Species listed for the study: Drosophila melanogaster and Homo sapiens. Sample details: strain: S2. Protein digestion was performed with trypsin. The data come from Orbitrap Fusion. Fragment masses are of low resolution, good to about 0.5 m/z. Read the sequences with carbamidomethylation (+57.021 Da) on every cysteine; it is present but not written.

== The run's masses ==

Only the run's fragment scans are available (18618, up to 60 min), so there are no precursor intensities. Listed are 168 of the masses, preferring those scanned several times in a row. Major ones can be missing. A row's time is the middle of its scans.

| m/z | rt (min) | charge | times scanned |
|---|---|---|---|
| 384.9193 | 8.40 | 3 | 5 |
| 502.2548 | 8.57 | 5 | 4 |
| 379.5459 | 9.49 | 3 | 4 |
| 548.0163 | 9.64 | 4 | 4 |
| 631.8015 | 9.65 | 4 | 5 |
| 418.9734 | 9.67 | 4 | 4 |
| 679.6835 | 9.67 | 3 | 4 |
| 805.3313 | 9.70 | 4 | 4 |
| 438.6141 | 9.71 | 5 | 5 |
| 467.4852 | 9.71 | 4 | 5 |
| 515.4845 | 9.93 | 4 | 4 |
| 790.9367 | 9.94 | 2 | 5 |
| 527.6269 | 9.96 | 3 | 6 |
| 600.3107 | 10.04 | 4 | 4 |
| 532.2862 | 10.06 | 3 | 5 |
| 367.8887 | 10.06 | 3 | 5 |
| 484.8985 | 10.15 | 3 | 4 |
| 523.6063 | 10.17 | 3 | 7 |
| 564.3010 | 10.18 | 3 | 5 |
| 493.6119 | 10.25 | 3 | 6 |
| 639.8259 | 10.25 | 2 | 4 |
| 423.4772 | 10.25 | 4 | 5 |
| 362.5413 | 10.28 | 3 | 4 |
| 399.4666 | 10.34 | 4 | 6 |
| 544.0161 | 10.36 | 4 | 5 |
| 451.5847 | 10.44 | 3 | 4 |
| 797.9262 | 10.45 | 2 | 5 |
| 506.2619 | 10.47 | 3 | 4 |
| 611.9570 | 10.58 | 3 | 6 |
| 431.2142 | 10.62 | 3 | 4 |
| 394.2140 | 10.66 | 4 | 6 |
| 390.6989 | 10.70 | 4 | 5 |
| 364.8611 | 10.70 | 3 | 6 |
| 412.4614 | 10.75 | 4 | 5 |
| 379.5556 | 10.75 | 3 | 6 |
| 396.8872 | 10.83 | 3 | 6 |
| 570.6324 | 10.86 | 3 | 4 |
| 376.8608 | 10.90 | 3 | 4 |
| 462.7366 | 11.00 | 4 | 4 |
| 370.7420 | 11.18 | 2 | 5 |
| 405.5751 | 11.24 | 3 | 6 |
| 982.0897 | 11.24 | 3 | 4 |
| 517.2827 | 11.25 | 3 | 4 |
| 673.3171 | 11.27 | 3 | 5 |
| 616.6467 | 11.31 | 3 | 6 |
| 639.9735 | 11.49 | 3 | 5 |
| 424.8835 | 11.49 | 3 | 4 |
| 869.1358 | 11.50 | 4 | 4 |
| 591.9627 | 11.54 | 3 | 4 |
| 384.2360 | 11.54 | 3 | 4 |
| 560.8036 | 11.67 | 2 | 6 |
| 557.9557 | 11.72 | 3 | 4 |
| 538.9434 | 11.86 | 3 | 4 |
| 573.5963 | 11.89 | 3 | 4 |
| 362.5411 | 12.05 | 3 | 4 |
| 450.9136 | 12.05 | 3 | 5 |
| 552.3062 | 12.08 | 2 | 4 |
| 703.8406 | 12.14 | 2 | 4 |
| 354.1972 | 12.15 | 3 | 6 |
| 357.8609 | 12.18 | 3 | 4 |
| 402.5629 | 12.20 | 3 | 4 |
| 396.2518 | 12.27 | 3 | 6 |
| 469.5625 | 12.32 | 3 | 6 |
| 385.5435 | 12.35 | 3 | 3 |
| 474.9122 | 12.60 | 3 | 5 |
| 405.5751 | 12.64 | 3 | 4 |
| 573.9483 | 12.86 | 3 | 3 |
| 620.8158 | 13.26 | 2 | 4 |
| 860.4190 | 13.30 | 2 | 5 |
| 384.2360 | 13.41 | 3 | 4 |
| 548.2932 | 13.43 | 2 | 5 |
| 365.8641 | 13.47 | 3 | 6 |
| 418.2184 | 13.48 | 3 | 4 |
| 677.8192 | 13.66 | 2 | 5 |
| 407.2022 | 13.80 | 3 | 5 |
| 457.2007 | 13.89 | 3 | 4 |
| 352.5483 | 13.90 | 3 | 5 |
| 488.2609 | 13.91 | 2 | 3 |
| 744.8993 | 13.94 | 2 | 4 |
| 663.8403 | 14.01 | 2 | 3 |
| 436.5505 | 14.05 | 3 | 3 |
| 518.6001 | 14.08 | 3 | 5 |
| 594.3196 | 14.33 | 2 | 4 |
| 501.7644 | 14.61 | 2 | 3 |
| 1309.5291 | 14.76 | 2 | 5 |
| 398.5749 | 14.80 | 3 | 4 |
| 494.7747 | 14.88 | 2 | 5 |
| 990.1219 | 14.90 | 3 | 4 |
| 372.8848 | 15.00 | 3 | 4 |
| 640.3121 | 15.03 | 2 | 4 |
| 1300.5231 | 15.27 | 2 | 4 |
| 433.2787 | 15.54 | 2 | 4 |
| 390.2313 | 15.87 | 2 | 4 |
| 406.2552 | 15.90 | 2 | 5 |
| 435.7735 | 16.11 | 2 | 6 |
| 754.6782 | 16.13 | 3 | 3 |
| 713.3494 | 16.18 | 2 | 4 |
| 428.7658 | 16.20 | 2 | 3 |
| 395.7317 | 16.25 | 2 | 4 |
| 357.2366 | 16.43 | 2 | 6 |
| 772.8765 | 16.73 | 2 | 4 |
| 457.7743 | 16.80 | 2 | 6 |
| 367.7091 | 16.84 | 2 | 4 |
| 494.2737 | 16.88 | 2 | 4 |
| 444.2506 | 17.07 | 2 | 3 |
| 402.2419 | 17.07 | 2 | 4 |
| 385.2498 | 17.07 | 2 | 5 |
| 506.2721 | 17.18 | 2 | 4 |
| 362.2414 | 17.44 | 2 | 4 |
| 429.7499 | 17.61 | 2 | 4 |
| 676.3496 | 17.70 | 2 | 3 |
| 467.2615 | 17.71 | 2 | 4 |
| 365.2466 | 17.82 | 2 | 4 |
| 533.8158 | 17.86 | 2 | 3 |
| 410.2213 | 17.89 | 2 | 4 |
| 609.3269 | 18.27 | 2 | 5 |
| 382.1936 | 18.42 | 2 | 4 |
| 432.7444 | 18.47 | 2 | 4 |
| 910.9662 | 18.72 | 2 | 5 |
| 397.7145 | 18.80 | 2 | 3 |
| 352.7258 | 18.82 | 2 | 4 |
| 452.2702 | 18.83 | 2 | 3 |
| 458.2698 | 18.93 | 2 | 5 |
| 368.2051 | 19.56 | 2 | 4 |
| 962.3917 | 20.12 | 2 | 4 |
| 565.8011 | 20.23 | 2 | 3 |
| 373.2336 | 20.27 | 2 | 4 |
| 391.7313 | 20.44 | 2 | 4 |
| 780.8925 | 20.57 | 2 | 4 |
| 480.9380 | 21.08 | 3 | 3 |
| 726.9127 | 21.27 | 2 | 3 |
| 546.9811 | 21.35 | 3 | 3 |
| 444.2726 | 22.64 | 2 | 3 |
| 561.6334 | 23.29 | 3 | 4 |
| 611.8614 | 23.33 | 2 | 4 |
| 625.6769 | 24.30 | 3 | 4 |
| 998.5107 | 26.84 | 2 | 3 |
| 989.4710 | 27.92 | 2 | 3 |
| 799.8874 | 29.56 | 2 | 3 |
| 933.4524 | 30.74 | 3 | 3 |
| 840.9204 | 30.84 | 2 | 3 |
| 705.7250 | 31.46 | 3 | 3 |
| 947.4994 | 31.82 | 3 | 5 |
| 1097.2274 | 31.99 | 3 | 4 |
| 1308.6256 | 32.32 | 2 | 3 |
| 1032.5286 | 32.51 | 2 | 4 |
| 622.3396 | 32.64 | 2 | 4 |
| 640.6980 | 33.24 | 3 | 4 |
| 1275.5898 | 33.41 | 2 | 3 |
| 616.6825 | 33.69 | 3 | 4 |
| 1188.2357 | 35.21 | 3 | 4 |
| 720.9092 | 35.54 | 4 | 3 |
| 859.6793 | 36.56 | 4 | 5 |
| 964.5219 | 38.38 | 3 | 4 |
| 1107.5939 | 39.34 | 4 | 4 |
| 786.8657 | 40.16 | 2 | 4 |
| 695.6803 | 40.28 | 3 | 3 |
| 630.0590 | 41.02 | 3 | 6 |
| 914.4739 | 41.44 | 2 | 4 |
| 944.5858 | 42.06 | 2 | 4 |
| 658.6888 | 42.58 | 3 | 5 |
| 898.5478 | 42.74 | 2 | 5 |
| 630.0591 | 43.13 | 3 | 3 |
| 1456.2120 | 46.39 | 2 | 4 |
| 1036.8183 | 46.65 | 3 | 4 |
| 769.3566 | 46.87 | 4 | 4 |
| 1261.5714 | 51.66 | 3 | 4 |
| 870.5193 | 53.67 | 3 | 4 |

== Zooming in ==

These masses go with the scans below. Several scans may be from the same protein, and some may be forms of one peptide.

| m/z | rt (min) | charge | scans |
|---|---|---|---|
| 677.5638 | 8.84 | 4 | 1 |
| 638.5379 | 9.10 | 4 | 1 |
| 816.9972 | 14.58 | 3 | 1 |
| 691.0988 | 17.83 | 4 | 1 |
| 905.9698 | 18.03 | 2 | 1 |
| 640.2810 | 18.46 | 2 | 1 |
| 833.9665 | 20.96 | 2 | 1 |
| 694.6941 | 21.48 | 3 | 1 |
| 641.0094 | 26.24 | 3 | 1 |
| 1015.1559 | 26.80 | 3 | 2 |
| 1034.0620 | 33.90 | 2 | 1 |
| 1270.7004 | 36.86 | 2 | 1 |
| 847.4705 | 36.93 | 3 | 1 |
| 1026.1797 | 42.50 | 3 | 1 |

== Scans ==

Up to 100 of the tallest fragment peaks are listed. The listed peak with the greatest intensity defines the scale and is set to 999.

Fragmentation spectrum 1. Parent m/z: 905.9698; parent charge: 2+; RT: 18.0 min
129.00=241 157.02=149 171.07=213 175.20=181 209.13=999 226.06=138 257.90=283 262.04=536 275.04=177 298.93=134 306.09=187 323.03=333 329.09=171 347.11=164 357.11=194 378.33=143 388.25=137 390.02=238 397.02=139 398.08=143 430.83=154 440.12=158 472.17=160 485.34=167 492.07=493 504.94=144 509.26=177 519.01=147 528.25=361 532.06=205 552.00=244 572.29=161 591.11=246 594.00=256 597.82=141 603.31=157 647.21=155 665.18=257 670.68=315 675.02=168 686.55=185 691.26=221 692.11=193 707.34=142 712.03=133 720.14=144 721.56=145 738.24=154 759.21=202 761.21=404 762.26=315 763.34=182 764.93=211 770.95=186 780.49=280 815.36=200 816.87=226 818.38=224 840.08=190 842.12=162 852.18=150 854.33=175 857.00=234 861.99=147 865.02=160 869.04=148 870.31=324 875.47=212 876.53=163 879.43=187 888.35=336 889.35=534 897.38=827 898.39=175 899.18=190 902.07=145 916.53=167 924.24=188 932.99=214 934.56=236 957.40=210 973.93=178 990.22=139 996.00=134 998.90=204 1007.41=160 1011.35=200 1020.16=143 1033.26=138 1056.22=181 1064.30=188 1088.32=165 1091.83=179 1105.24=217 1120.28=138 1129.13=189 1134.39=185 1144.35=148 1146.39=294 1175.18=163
Rank 1: AHNTQLNVELSTLNEK - 95%
Identified fragments: 129.00 (y1-18), 209.13 (b2), 306.09 (b3-17), 323.03 (b3), 390.02 (y3), 552.00 (b5), 647.21 (b6-18), 665.18 (b6), 691.26 (y6), 761.21 (b7-18), 870.31 (y15(2+)), 990.22 (b9-17), 1007.41 (b9), 1120.28 (b10), 1146.39 (y10)

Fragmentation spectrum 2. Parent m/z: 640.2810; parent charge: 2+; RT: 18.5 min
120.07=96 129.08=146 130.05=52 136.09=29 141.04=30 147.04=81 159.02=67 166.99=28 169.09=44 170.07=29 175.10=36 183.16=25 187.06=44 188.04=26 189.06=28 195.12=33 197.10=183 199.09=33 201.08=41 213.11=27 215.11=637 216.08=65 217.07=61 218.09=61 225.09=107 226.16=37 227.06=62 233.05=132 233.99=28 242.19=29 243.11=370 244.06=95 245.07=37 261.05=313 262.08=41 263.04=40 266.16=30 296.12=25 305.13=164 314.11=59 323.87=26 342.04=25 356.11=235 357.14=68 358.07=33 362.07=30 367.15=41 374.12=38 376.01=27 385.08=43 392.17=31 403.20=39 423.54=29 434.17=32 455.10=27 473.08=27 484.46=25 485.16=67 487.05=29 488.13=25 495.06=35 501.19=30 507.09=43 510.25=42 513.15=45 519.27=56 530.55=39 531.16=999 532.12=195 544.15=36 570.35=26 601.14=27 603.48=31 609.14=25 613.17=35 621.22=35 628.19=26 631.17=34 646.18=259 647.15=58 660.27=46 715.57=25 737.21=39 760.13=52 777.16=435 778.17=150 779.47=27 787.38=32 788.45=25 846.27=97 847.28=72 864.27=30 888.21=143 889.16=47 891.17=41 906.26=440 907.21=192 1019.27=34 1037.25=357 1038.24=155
Rank 1: ELMEMDPESAK - 99%
Identified fragments: 129.08 (y1-18), 147.04 (y1), 215.11 (a2), 218.09 (y2), 225.09 (b2-18), 243.11 (b2), 305.13 (y3), 356.11 (b3-18), 357.14 (b3-18 iso1), 374.12 (b3), 434.17 (y4), 485.16 (b4-18), 513.15 (y5-18), 531.16 (y5), 532.12 (y5 iso1), 628.19 (y6-18), 646.18 (y6), 647.15 (y6 iso1), 777.16 (y7), 778.17 (y7 iso1), 846.27 (b7), 888.21 (y8-18), 906.26 (y8), 907.21 (y8 iso1), 1019.27 (y9-18), 1037.25 (y9), 1038.24 (y9 iso1)

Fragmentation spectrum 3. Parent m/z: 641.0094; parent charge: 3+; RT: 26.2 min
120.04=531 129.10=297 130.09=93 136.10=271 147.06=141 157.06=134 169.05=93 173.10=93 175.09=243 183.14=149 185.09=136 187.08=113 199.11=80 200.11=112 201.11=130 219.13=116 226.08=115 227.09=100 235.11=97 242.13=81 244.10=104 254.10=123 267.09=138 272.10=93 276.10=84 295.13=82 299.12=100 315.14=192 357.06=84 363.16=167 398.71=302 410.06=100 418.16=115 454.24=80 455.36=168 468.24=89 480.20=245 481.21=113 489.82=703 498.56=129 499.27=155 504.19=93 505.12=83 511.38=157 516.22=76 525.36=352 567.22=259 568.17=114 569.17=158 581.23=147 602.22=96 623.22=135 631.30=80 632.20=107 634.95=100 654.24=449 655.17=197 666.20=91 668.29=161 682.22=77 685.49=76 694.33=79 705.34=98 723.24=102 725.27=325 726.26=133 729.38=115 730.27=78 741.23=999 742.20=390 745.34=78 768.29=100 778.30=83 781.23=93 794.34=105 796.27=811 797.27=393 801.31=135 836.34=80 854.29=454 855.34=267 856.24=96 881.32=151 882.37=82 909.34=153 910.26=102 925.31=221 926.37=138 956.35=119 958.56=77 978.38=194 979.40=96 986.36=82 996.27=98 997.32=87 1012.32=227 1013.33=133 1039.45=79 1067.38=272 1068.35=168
Rank 1: RPSIDVGALSALSSSSAFR - 99%
Identified fragments: 120.04 (immonium F), 175.09 (y1), 226.08 (a2), 254.10 (b2), 363.16 (b7(2+)), 398.71 (b8(2+)), 454.24 (b4 or y9-18(2+)), 455.36 (b9(2+)), 480.20 (y4), 489.82 (b10-18(2+)), 525.36 (b11-18(2+)), 567.22 (y5), 568.17 (y5 iso1), 569.17 (b5), 654.24 (y6), 655.17 (y6 iso1), 668.29 (b6), 723.24 (y7-18), 725.27 (b7), 726.26 (b7 iso1), 741.23 (y7), 742.20 (y7 iso1), 778.30 (b8-18), 796.27 (b8), 797.27 (b8 iso1), 836.34 (y8-18), 854.29 (y8), 855.34 (y8 iso1), 909.34 (b9), 910.26 (b9 iso1), 925.31 (y9), 926.37 (y9 iso1), 978.38 (b10-18), 979.40 (b10-18 iso1), 1012.32 (y10), 1013.33 (y10 iso1), 1039.45 (a11), 1067.38 (b11), 1068.35 (b11 iso1)

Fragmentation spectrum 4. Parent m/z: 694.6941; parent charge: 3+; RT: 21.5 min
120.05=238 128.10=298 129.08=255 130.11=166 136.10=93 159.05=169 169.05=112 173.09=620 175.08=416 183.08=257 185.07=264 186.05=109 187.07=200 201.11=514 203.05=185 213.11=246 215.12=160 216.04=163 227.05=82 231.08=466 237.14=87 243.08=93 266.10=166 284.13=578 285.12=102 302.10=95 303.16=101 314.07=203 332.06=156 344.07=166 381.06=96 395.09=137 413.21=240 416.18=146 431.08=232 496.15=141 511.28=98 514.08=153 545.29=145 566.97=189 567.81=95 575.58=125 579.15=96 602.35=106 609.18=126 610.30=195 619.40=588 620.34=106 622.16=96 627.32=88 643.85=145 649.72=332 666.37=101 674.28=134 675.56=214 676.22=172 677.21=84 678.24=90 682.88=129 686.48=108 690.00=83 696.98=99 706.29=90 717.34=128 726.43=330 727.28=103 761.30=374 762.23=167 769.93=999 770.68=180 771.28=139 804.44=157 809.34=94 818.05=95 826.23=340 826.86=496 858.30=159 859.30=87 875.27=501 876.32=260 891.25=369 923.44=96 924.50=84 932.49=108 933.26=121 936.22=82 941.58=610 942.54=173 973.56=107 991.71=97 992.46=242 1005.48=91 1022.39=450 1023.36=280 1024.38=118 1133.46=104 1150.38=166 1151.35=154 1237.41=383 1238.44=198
Rank 1: VTTEISTISQFNSEELKR - 99%
Identified fragments: 120.05 (immonium F), 173.09 (a2), 175.08 (y1), 183.08 (b2-18), 201.11 (b2), 284.13 (b3-18), 302.10 (b3), 303.16 (y2), 416.18 (y3), 431.08 (b4), 545.29 (y4), 619.40 (y10(2+)), 674.28 (y5), 726.43 (y12(2+)), 761.30 (y6), 762.23 (y6 iso1), 769.93 (y13(2+)), 826.86 (y14(2+)), 858.30 (y7-17), 859.30 (y7-17 iso1), 875.27 (y7), 876.32 (y7 iso1), 891.25 (y15(2+)), 932.49 (b9 or y16-18(2+)), 941.58 (y16(2+)), 1022.39 (y8), 1023.36 (y8 iso1), 1150.38 (y9), 1237.41 (y10), 1238.44 (y10 iso1)

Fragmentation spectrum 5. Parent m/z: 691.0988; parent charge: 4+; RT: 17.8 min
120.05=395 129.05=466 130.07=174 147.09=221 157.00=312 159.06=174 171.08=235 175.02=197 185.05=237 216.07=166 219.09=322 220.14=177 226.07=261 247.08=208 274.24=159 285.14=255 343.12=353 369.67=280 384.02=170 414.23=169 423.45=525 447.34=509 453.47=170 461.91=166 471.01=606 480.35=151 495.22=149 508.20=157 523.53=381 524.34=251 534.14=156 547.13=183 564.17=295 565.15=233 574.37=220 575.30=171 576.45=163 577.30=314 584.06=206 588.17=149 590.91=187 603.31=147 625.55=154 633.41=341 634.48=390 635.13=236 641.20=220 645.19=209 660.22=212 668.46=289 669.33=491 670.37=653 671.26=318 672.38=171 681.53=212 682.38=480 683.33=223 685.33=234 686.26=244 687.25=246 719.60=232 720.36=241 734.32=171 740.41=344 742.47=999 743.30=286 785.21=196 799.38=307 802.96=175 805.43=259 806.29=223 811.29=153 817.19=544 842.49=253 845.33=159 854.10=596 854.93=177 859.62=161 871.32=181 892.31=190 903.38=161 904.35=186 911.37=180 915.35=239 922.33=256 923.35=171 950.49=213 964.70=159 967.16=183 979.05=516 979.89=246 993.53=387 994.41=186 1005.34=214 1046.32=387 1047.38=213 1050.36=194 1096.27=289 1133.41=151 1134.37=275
Rank 1: SPQGVGHLGGSTSIFASQQHNSQLPAR - 99%
Identified fragments: 120.05 (immonium F), 157.00 (a2 or y1-18), 175.02 (y1), 185.05 (b2), 285.14 (a3), 343.12 (y3), 461.91 (y8(2+)), 633.41 (y11(2+)), 742.47 (y13(2+)), 799.38 (y14(2+)), 817.19 (y24(3+)), 842.49 (y15(2+)), 922.33 (y8), 923.35 (y8 iso1), 993.53 (y19(2+)), 1046.32 (b21(2+)), 1050.36 (y20(2+) or y9)

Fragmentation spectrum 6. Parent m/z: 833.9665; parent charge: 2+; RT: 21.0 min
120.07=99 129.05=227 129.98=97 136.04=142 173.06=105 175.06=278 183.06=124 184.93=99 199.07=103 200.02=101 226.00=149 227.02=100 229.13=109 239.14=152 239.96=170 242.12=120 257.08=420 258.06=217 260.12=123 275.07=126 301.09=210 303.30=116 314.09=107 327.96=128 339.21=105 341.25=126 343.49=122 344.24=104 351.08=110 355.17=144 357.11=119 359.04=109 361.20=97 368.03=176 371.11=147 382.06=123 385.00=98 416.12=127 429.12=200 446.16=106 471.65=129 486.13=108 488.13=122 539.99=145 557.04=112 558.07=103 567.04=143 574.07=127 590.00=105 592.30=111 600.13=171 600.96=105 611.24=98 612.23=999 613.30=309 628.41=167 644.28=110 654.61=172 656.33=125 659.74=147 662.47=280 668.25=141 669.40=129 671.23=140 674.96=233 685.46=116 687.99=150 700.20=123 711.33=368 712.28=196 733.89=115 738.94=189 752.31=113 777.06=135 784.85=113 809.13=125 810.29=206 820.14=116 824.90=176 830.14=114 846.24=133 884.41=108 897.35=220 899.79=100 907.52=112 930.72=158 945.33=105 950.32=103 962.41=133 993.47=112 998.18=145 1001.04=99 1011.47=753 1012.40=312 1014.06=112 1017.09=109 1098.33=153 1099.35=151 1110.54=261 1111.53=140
Rank 1: TAQQQVNSVVPVAGIR - 99%
Identified fragments: 173.06 (b2), 175.06 (y1), 301.09 (b3), 416.12 (y4), 429.12 (b4), 612.23 (y6), 613.30 (y6 iso1), 656.33 (b6), 711.33 (y7), 712.28 (y7 iso1), 752.31 (b7-18), 824.90 (parent-18(2+)), 897.35 (y9), 993.47 (y10-18), 1011.47 (y10), 1012.40 (y10 iso1), 1110.54 (y11), 1111.53 (y11 iso1)

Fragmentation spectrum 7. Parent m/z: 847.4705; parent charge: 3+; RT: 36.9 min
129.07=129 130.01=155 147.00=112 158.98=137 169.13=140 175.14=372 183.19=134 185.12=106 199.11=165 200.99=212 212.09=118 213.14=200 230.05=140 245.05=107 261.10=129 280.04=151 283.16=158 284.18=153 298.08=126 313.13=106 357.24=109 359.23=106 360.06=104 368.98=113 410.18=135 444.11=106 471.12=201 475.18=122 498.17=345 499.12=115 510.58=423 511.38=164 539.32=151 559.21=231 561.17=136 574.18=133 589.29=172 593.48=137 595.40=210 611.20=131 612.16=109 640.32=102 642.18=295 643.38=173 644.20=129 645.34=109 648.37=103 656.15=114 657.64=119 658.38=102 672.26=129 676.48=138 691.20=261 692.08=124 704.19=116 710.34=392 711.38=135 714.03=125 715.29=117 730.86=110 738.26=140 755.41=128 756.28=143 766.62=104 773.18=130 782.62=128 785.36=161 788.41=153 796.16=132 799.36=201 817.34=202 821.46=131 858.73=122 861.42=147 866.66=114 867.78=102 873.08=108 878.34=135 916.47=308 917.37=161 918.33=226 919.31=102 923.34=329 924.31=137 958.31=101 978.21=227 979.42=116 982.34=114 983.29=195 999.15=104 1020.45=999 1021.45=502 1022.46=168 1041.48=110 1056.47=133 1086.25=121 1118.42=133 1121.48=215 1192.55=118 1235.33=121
Rank 1: SAPTSTFLDSEVLATPGGVVIPIIR - 99%
Identified fragments: 158.98 (b2), 175.14 (y1), 444.11 (b5), 498.17 (y4), 499.12 (y4 iso1), 510.58 (y10(2+)), 611.20 (y5), 710.34 (y6), 711.38 (y6 iso1), 923.34 (y9), 924.31 (y9 iso1), 1020.45 (y10), 1021.45 (y10 iso1), 1121.48 (y11), 1192.55 (y12), 1235.33 (b12)

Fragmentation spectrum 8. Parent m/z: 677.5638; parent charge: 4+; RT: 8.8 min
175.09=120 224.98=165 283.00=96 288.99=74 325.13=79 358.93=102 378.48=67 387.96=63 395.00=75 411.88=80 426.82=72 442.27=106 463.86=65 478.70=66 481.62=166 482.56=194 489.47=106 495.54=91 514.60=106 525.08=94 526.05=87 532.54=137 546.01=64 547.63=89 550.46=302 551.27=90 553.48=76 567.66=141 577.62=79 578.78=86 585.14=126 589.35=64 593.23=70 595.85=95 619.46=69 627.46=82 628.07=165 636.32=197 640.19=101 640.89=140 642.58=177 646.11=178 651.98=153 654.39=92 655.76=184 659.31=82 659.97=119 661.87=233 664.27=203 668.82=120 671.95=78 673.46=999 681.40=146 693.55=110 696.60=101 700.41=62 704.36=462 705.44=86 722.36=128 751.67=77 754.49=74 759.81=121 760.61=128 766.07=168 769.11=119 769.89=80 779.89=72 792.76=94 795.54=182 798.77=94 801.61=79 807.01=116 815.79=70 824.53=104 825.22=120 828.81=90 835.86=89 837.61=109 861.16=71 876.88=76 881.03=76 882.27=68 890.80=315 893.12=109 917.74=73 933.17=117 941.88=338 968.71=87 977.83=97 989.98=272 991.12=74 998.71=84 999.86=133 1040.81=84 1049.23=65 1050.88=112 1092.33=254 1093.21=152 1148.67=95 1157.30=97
Rank 1: HSVAESTNTDEEHTPQQHNPHRR - 99%
Identified fragments: 175.09 (y1), 224.98 (b2), 593.23 (b6-18), 673.46 (parent-18(4+)), 704.36 (y11(2+)), 769.11 (y12(2+)), 890.80 (y14(2+)), 941.88 (y15(2+)), 998.71 (y16(2+)), 1049.23 (y17(2+)), 1157.30 (y19(2+))

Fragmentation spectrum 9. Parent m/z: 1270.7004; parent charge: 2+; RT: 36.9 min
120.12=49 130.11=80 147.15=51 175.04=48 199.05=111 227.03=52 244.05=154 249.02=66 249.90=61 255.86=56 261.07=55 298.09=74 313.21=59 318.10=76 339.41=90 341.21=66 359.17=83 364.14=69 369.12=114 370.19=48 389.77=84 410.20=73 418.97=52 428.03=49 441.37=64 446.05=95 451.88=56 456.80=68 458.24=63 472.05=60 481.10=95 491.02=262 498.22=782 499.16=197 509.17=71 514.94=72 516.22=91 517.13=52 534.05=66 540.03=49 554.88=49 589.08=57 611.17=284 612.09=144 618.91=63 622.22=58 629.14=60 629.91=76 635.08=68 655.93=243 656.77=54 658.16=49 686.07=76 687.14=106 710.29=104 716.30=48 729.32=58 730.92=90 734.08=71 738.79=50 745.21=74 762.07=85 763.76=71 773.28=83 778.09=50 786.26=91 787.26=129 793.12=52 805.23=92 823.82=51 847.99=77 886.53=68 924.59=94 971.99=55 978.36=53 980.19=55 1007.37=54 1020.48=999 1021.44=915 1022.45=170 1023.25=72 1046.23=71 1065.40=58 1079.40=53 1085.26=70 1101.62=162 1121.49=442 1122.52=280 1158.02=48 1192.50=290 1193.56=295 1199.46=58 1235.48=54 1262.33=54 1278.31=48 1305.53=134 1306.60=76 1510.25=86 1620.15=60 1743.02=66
Same neutral mass as scan 7, at another charge and at about the same time. Recurring here: that scan's b12, y1, y4, y5, y6, y10, y11 and y12.
Rank 1: SAPTSTFLDSEVLATPGGVVIPIIR - 99%
Identified fragments: 175.04 (y1), 255.86 (b3), 481.10 (y4-17), 498.22 (y4), 499.16 (y4 iso1), 611.17 (y5), 612.09 (y5 iso1), 710.29 (y6), 787.26 (b8-18), 805.23 (b8), 1007.37 (b10), 1020.48 (y10), 1121.49 (y11), 1122.52 (y11 iso1), 1192.50 (y12), 1235.48 (b12), 1305.53 (y13), 1306.60 (y13 iso1)

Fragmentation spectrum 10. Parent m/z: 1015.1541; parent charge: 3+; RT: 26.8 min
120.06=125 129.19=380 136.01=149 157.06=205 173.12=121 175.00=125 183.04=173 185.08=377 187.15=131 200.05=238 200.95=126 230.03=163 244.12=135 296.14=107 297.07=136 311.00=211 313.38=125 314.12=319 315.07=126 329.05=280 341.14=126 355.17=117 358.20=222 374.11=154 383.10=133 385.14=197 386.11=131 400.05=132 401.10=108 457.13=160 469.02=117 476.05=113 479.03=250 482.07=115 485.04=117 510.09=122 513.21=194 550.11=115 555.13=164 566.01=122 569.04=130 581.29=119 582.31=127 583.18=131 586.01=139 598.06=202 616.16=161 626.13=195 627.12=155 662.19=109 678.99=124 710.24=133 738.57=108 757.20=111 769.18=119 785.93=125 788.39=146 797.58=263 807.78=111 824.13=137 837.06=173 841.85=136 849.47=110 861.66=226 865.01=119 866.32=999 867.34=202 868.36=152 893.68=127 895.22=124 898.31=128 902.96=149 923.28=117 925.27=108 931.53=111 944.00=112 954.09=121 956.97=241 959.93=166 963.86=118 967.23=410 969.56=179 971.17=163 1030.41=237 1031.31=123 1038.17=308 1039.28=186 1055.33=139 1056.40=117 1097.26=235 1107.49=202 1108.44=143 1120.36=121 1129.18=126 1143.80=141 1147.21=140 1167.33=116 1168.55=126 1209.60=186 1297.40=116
Rank 1: ALEAQLMSDFDTKPISEEATPSTAATYR - 99%
Identified fragments: 120.06 (immonium F), 136.01 (immonium Y), 157.06 (a2 or y1-18), 175.00 (y1), 185.08 (b2), 314.12 (b3), 385.14 (b4), 510.09 (y4), 513.21 (b5), 581.29 (y5), 769.18 (y7), 797.58 (y15(2+)), 861.66 (y16(2+)), 866.32 (y8), 867.34 (y8 iso1), 967.23 (y9), 969.56 (y18(2+)), 1209.60 (y22(2+))

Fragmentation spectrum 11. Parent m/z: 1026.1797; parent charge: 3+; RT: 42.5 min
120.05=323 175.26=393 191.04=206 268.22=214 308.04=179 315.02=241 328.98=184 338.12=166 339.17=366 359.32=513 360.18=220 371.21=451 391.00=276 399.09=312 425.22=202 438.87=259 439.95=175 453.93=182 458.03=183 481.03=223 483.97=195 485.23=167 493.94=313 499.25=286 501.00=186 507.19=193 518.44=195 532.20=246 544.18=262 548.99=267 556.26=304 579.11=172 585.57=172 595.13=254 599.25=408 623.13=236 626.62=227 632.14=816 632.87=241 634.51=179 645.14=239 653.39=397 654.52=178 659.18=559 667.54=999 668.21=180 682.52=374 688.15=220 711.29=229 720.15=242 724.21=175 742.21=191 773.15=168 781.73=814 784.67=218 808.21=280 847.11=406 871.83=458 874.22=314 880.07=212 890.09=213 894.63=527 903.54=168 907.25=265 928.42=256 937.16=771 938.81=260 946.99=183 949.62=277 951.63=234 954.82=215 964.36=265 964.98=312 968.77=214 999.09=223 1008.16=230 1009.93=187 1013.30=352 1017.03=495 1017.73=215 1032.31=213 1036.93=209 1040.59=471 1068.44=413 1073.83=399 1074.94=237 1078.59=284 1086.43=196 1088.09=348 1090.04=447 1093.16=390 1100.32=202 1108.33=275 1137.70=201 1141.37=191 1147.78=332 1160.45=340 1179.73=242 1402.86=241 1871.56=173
Rank 1: PADDHLAAEDLDAVQLELEQMLSNVALR - 99%
Identified fragments: 175.26 (y1), 359.32 (y3), 399.09 (b4), 518.44 (b10(2+)), 632.14 (b12(2+)), 659.18 (y6), 720.15 (b7), 781.73 (b15(2+)), 871.83 (y15(2+)), 903.54 (y8), 964.98 (y17(2+)), 1160.45 (y10), 1402.86 (y12)

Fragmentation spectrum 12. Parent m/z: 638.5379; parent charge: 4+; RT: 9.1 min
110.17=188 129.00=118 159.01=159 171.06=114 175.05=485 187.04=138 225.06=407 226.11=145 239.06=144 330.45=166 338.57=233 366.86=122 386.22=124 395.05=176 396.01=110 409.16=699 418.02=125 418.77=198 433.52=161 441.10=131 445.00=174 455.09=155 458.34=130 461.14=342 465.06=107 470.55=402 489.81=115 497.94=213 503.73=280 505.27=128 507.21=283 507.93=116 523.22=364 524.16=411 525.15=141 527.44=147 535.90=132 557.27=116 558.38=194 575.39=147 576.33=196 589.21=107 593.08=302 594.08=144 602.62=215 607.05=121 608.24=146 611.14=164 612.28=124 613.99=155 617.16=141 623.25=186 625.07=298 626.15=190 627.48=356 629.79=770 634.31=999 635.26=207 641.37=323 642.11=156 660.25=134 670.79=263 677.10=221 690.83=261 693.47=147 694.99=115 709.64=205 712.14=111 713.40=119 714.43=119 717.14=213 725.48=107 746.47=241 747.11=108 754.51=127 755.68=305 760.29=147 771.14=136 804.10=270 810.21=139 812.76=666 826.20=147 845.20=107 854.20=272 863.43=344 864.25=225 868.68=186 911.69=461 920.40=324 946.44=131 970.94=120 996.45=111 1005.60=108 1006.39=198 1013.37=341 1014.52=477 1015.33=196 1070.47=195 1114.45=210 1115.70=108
Against scan 8, the neutral mass is about 156.10 Da lighter. The peaks in common include that scan's b2 and y1. Shifted by that mass, divided by the ion's charge: scan 8's y12(2+) to 690.83 (y11(2+) here), y14(2+) to 812.76 (y13(2+) here), y15(2+) to 863.43 (y14(2+) here), y16(2+) to 920.40 (y15(2+) here), y17(2+) to 970.94 (y16(2+) here).
Rank 1: HSVAESTNTDEEHTPQQHNPHR - 99%
Identified fragments: 175.05 (y1), 225.06 (b2), 395.05 (b4), 409.16 (y3), 461.14 (y11(3+)), 523.22 (y4), 524.16 (b5), 525.15 (b5 iso1), 611.14 (b6), 634.31 (parent-18(4+)), 660.25 (y5), 690.83 (y11(2+)), 755.68 (y12(2+)), 812.76 (y13(2+)), 863.43 (y14(2+)), 920.40 (y15(2+)), 946.44 (b17(2+)), 970.94 (y16(2+)), 996.45 (y8-17), 1013.37 (y8), 1014.52 (y17(2+)), 1114.45 (y9)

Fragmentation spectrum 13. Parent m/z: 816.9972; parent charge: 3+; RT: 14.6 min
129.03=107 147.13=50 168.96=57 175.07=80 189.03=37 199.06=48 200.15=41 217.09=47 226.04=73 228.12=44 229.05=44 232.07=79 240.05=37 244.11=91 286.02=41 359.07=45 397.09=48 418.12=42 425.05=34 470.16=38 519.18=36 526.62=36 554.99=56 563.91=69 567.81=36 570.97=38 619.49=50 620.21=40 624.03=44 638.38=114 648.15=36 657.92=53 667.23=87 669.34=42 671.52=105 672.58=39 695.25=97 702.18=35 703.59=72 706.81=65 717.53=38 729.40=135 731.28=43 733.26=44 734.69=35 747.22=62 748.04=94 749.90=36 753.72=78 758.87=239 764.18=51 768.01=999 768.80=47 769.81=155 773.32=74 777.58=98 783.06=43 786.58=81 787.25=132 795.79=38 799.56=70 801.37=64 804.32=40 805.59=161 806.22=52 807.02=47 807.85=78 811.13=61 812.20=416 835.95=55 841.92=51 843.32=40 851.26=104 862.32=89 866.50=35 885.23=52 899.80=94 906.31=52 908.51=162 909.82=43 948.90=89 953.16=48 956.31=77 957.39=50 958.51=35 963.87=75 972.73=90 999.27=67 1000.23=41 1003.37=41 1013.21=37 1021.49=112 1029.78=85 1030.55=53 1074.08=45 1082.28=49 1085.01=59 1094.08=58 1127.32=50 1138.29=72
Rank 1: SSSENENEDDSQGAHDVETWGR - 99%
Identified fragments: 232.07 (y2), 244.11 (b3-18), 418.12 (y3), 519.18 (y4), 671.52 (y12(2+)), 729.40 (y13(2+) or y6-18), 748.04 (b7), 787.25 (y14(2+)), 851.26 (y15(2+)), 862.32 (y7), 899.80 (y16-17(2+) or y16-18(2+)), 908.51 (y16(2+)), 972.73 (y17(2+)), 1029.78 (y18(2+))

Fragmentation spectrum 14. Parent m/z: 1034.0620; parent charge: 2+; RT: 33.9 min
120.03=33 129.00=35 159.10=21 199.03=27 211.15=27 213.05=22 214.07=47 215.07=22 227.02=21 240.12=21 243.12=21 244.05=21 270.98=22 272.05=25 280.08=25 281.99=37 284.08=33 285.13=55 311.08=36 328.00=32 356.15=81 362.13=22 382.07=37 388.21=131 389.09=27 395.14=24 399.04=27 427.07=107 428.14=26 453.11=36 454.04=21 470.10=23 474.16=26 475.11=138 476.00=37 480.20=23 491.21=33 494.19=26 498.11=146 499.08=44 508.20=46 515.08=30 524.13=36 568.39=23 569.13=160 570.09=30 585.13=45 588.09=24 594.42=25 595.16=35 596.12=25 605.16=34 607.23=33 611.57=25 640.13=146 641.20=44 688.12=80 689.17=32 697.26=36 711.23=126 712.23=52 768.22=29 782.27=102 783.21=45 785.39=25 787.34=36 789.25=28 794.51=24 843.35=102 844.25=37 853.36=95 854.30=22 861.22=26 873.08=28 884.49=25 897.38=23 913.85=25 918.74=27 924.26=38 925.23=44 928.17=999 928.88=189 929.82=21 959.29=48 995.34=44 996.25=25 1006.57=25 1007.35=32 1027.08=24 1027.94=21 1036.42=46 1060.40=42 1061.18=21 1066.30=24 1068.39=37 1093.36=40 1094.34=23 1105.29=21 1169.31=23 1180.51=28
Rank 1: VLPPSLLSSLTGDVPSMTPR - 90%
Identified fragments: 213.05 (b2), 272.05 (y2), 356.15 (y3-17), 494.19 (b5), 688.12 (y6), 689.17 (y6 iso1), 928.17 (y18(2+))

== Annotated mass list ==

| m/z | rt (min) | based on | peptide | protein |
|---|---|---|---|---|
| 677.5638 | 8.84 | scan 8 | HSVAESTNTDEEHTPQQHNPHRR | spen |
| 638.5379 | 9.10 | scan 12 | HSVAESTNTDEEHTPQQHNPHR | spen |
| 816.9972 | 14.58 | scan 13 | SSSENENEDDSQGAHDVETWGR | abs |
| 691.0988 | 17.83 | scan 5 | SPQGVGHLGGSTSIFASQQHNSQLPAR | spen |
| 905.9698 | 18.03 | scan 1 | AHNTQLNVELSTLNEK | Dap160 |
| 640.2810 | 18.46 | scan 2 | ELMEMDPESAK | qkr58E-3 |
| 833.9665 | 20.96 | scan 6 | TAQQQVNSVVPVAGIR | spen |
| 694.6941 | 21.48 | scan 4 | VTTEISTISQFNSEELKR | LD25551p (B3DN52) |
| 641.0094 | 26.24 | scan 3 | RPSIDVGALSALSSSSAFR | spen |
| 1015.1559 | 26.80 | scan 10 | ALEAQLMSDFDTKPISEEATPSTAATYR | spen |
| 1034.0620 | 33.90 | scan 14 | VLPPSLLSSLTGDVPSMTPR | Dap160 |
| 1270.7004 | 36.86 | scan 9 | SAPTSTFLDSEVLATPGGVVIPIIR | LD25551p (B3DN52) |
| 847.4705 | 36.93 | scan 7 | SAPTSTFLDSEVLATPGGVVIPIIR | LD25551p (B3DN52) |
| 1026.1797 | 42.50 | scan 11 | PADDHLAAEDLDAVQLELEQMLSNVALR | LD25551p (B3DN52) |

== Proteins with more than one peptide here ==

- Scans 1 and 14: 2 peptides of Dynamin associated protein 160, isoform D (Dap160, M9ND00). These scans cover residues 90-109 and 448-463 of its 1190 residues.
- Scans 3, 5, 6, 8, 10 and 12: 6 peptides of Protein split ends (spen, Q8SX83). These scans cover residues 1165-1183, 2321-2343, 2974-3001, 3973-3999 and 5118-5133 of its 5560 residues.
- Scans 4, 7, 9 and 11: 3 peptides of LD25551p (CG7098-RA, B3DN52). These scans cover residues 85-109, 127-154 and 494-511 of its 597 residues.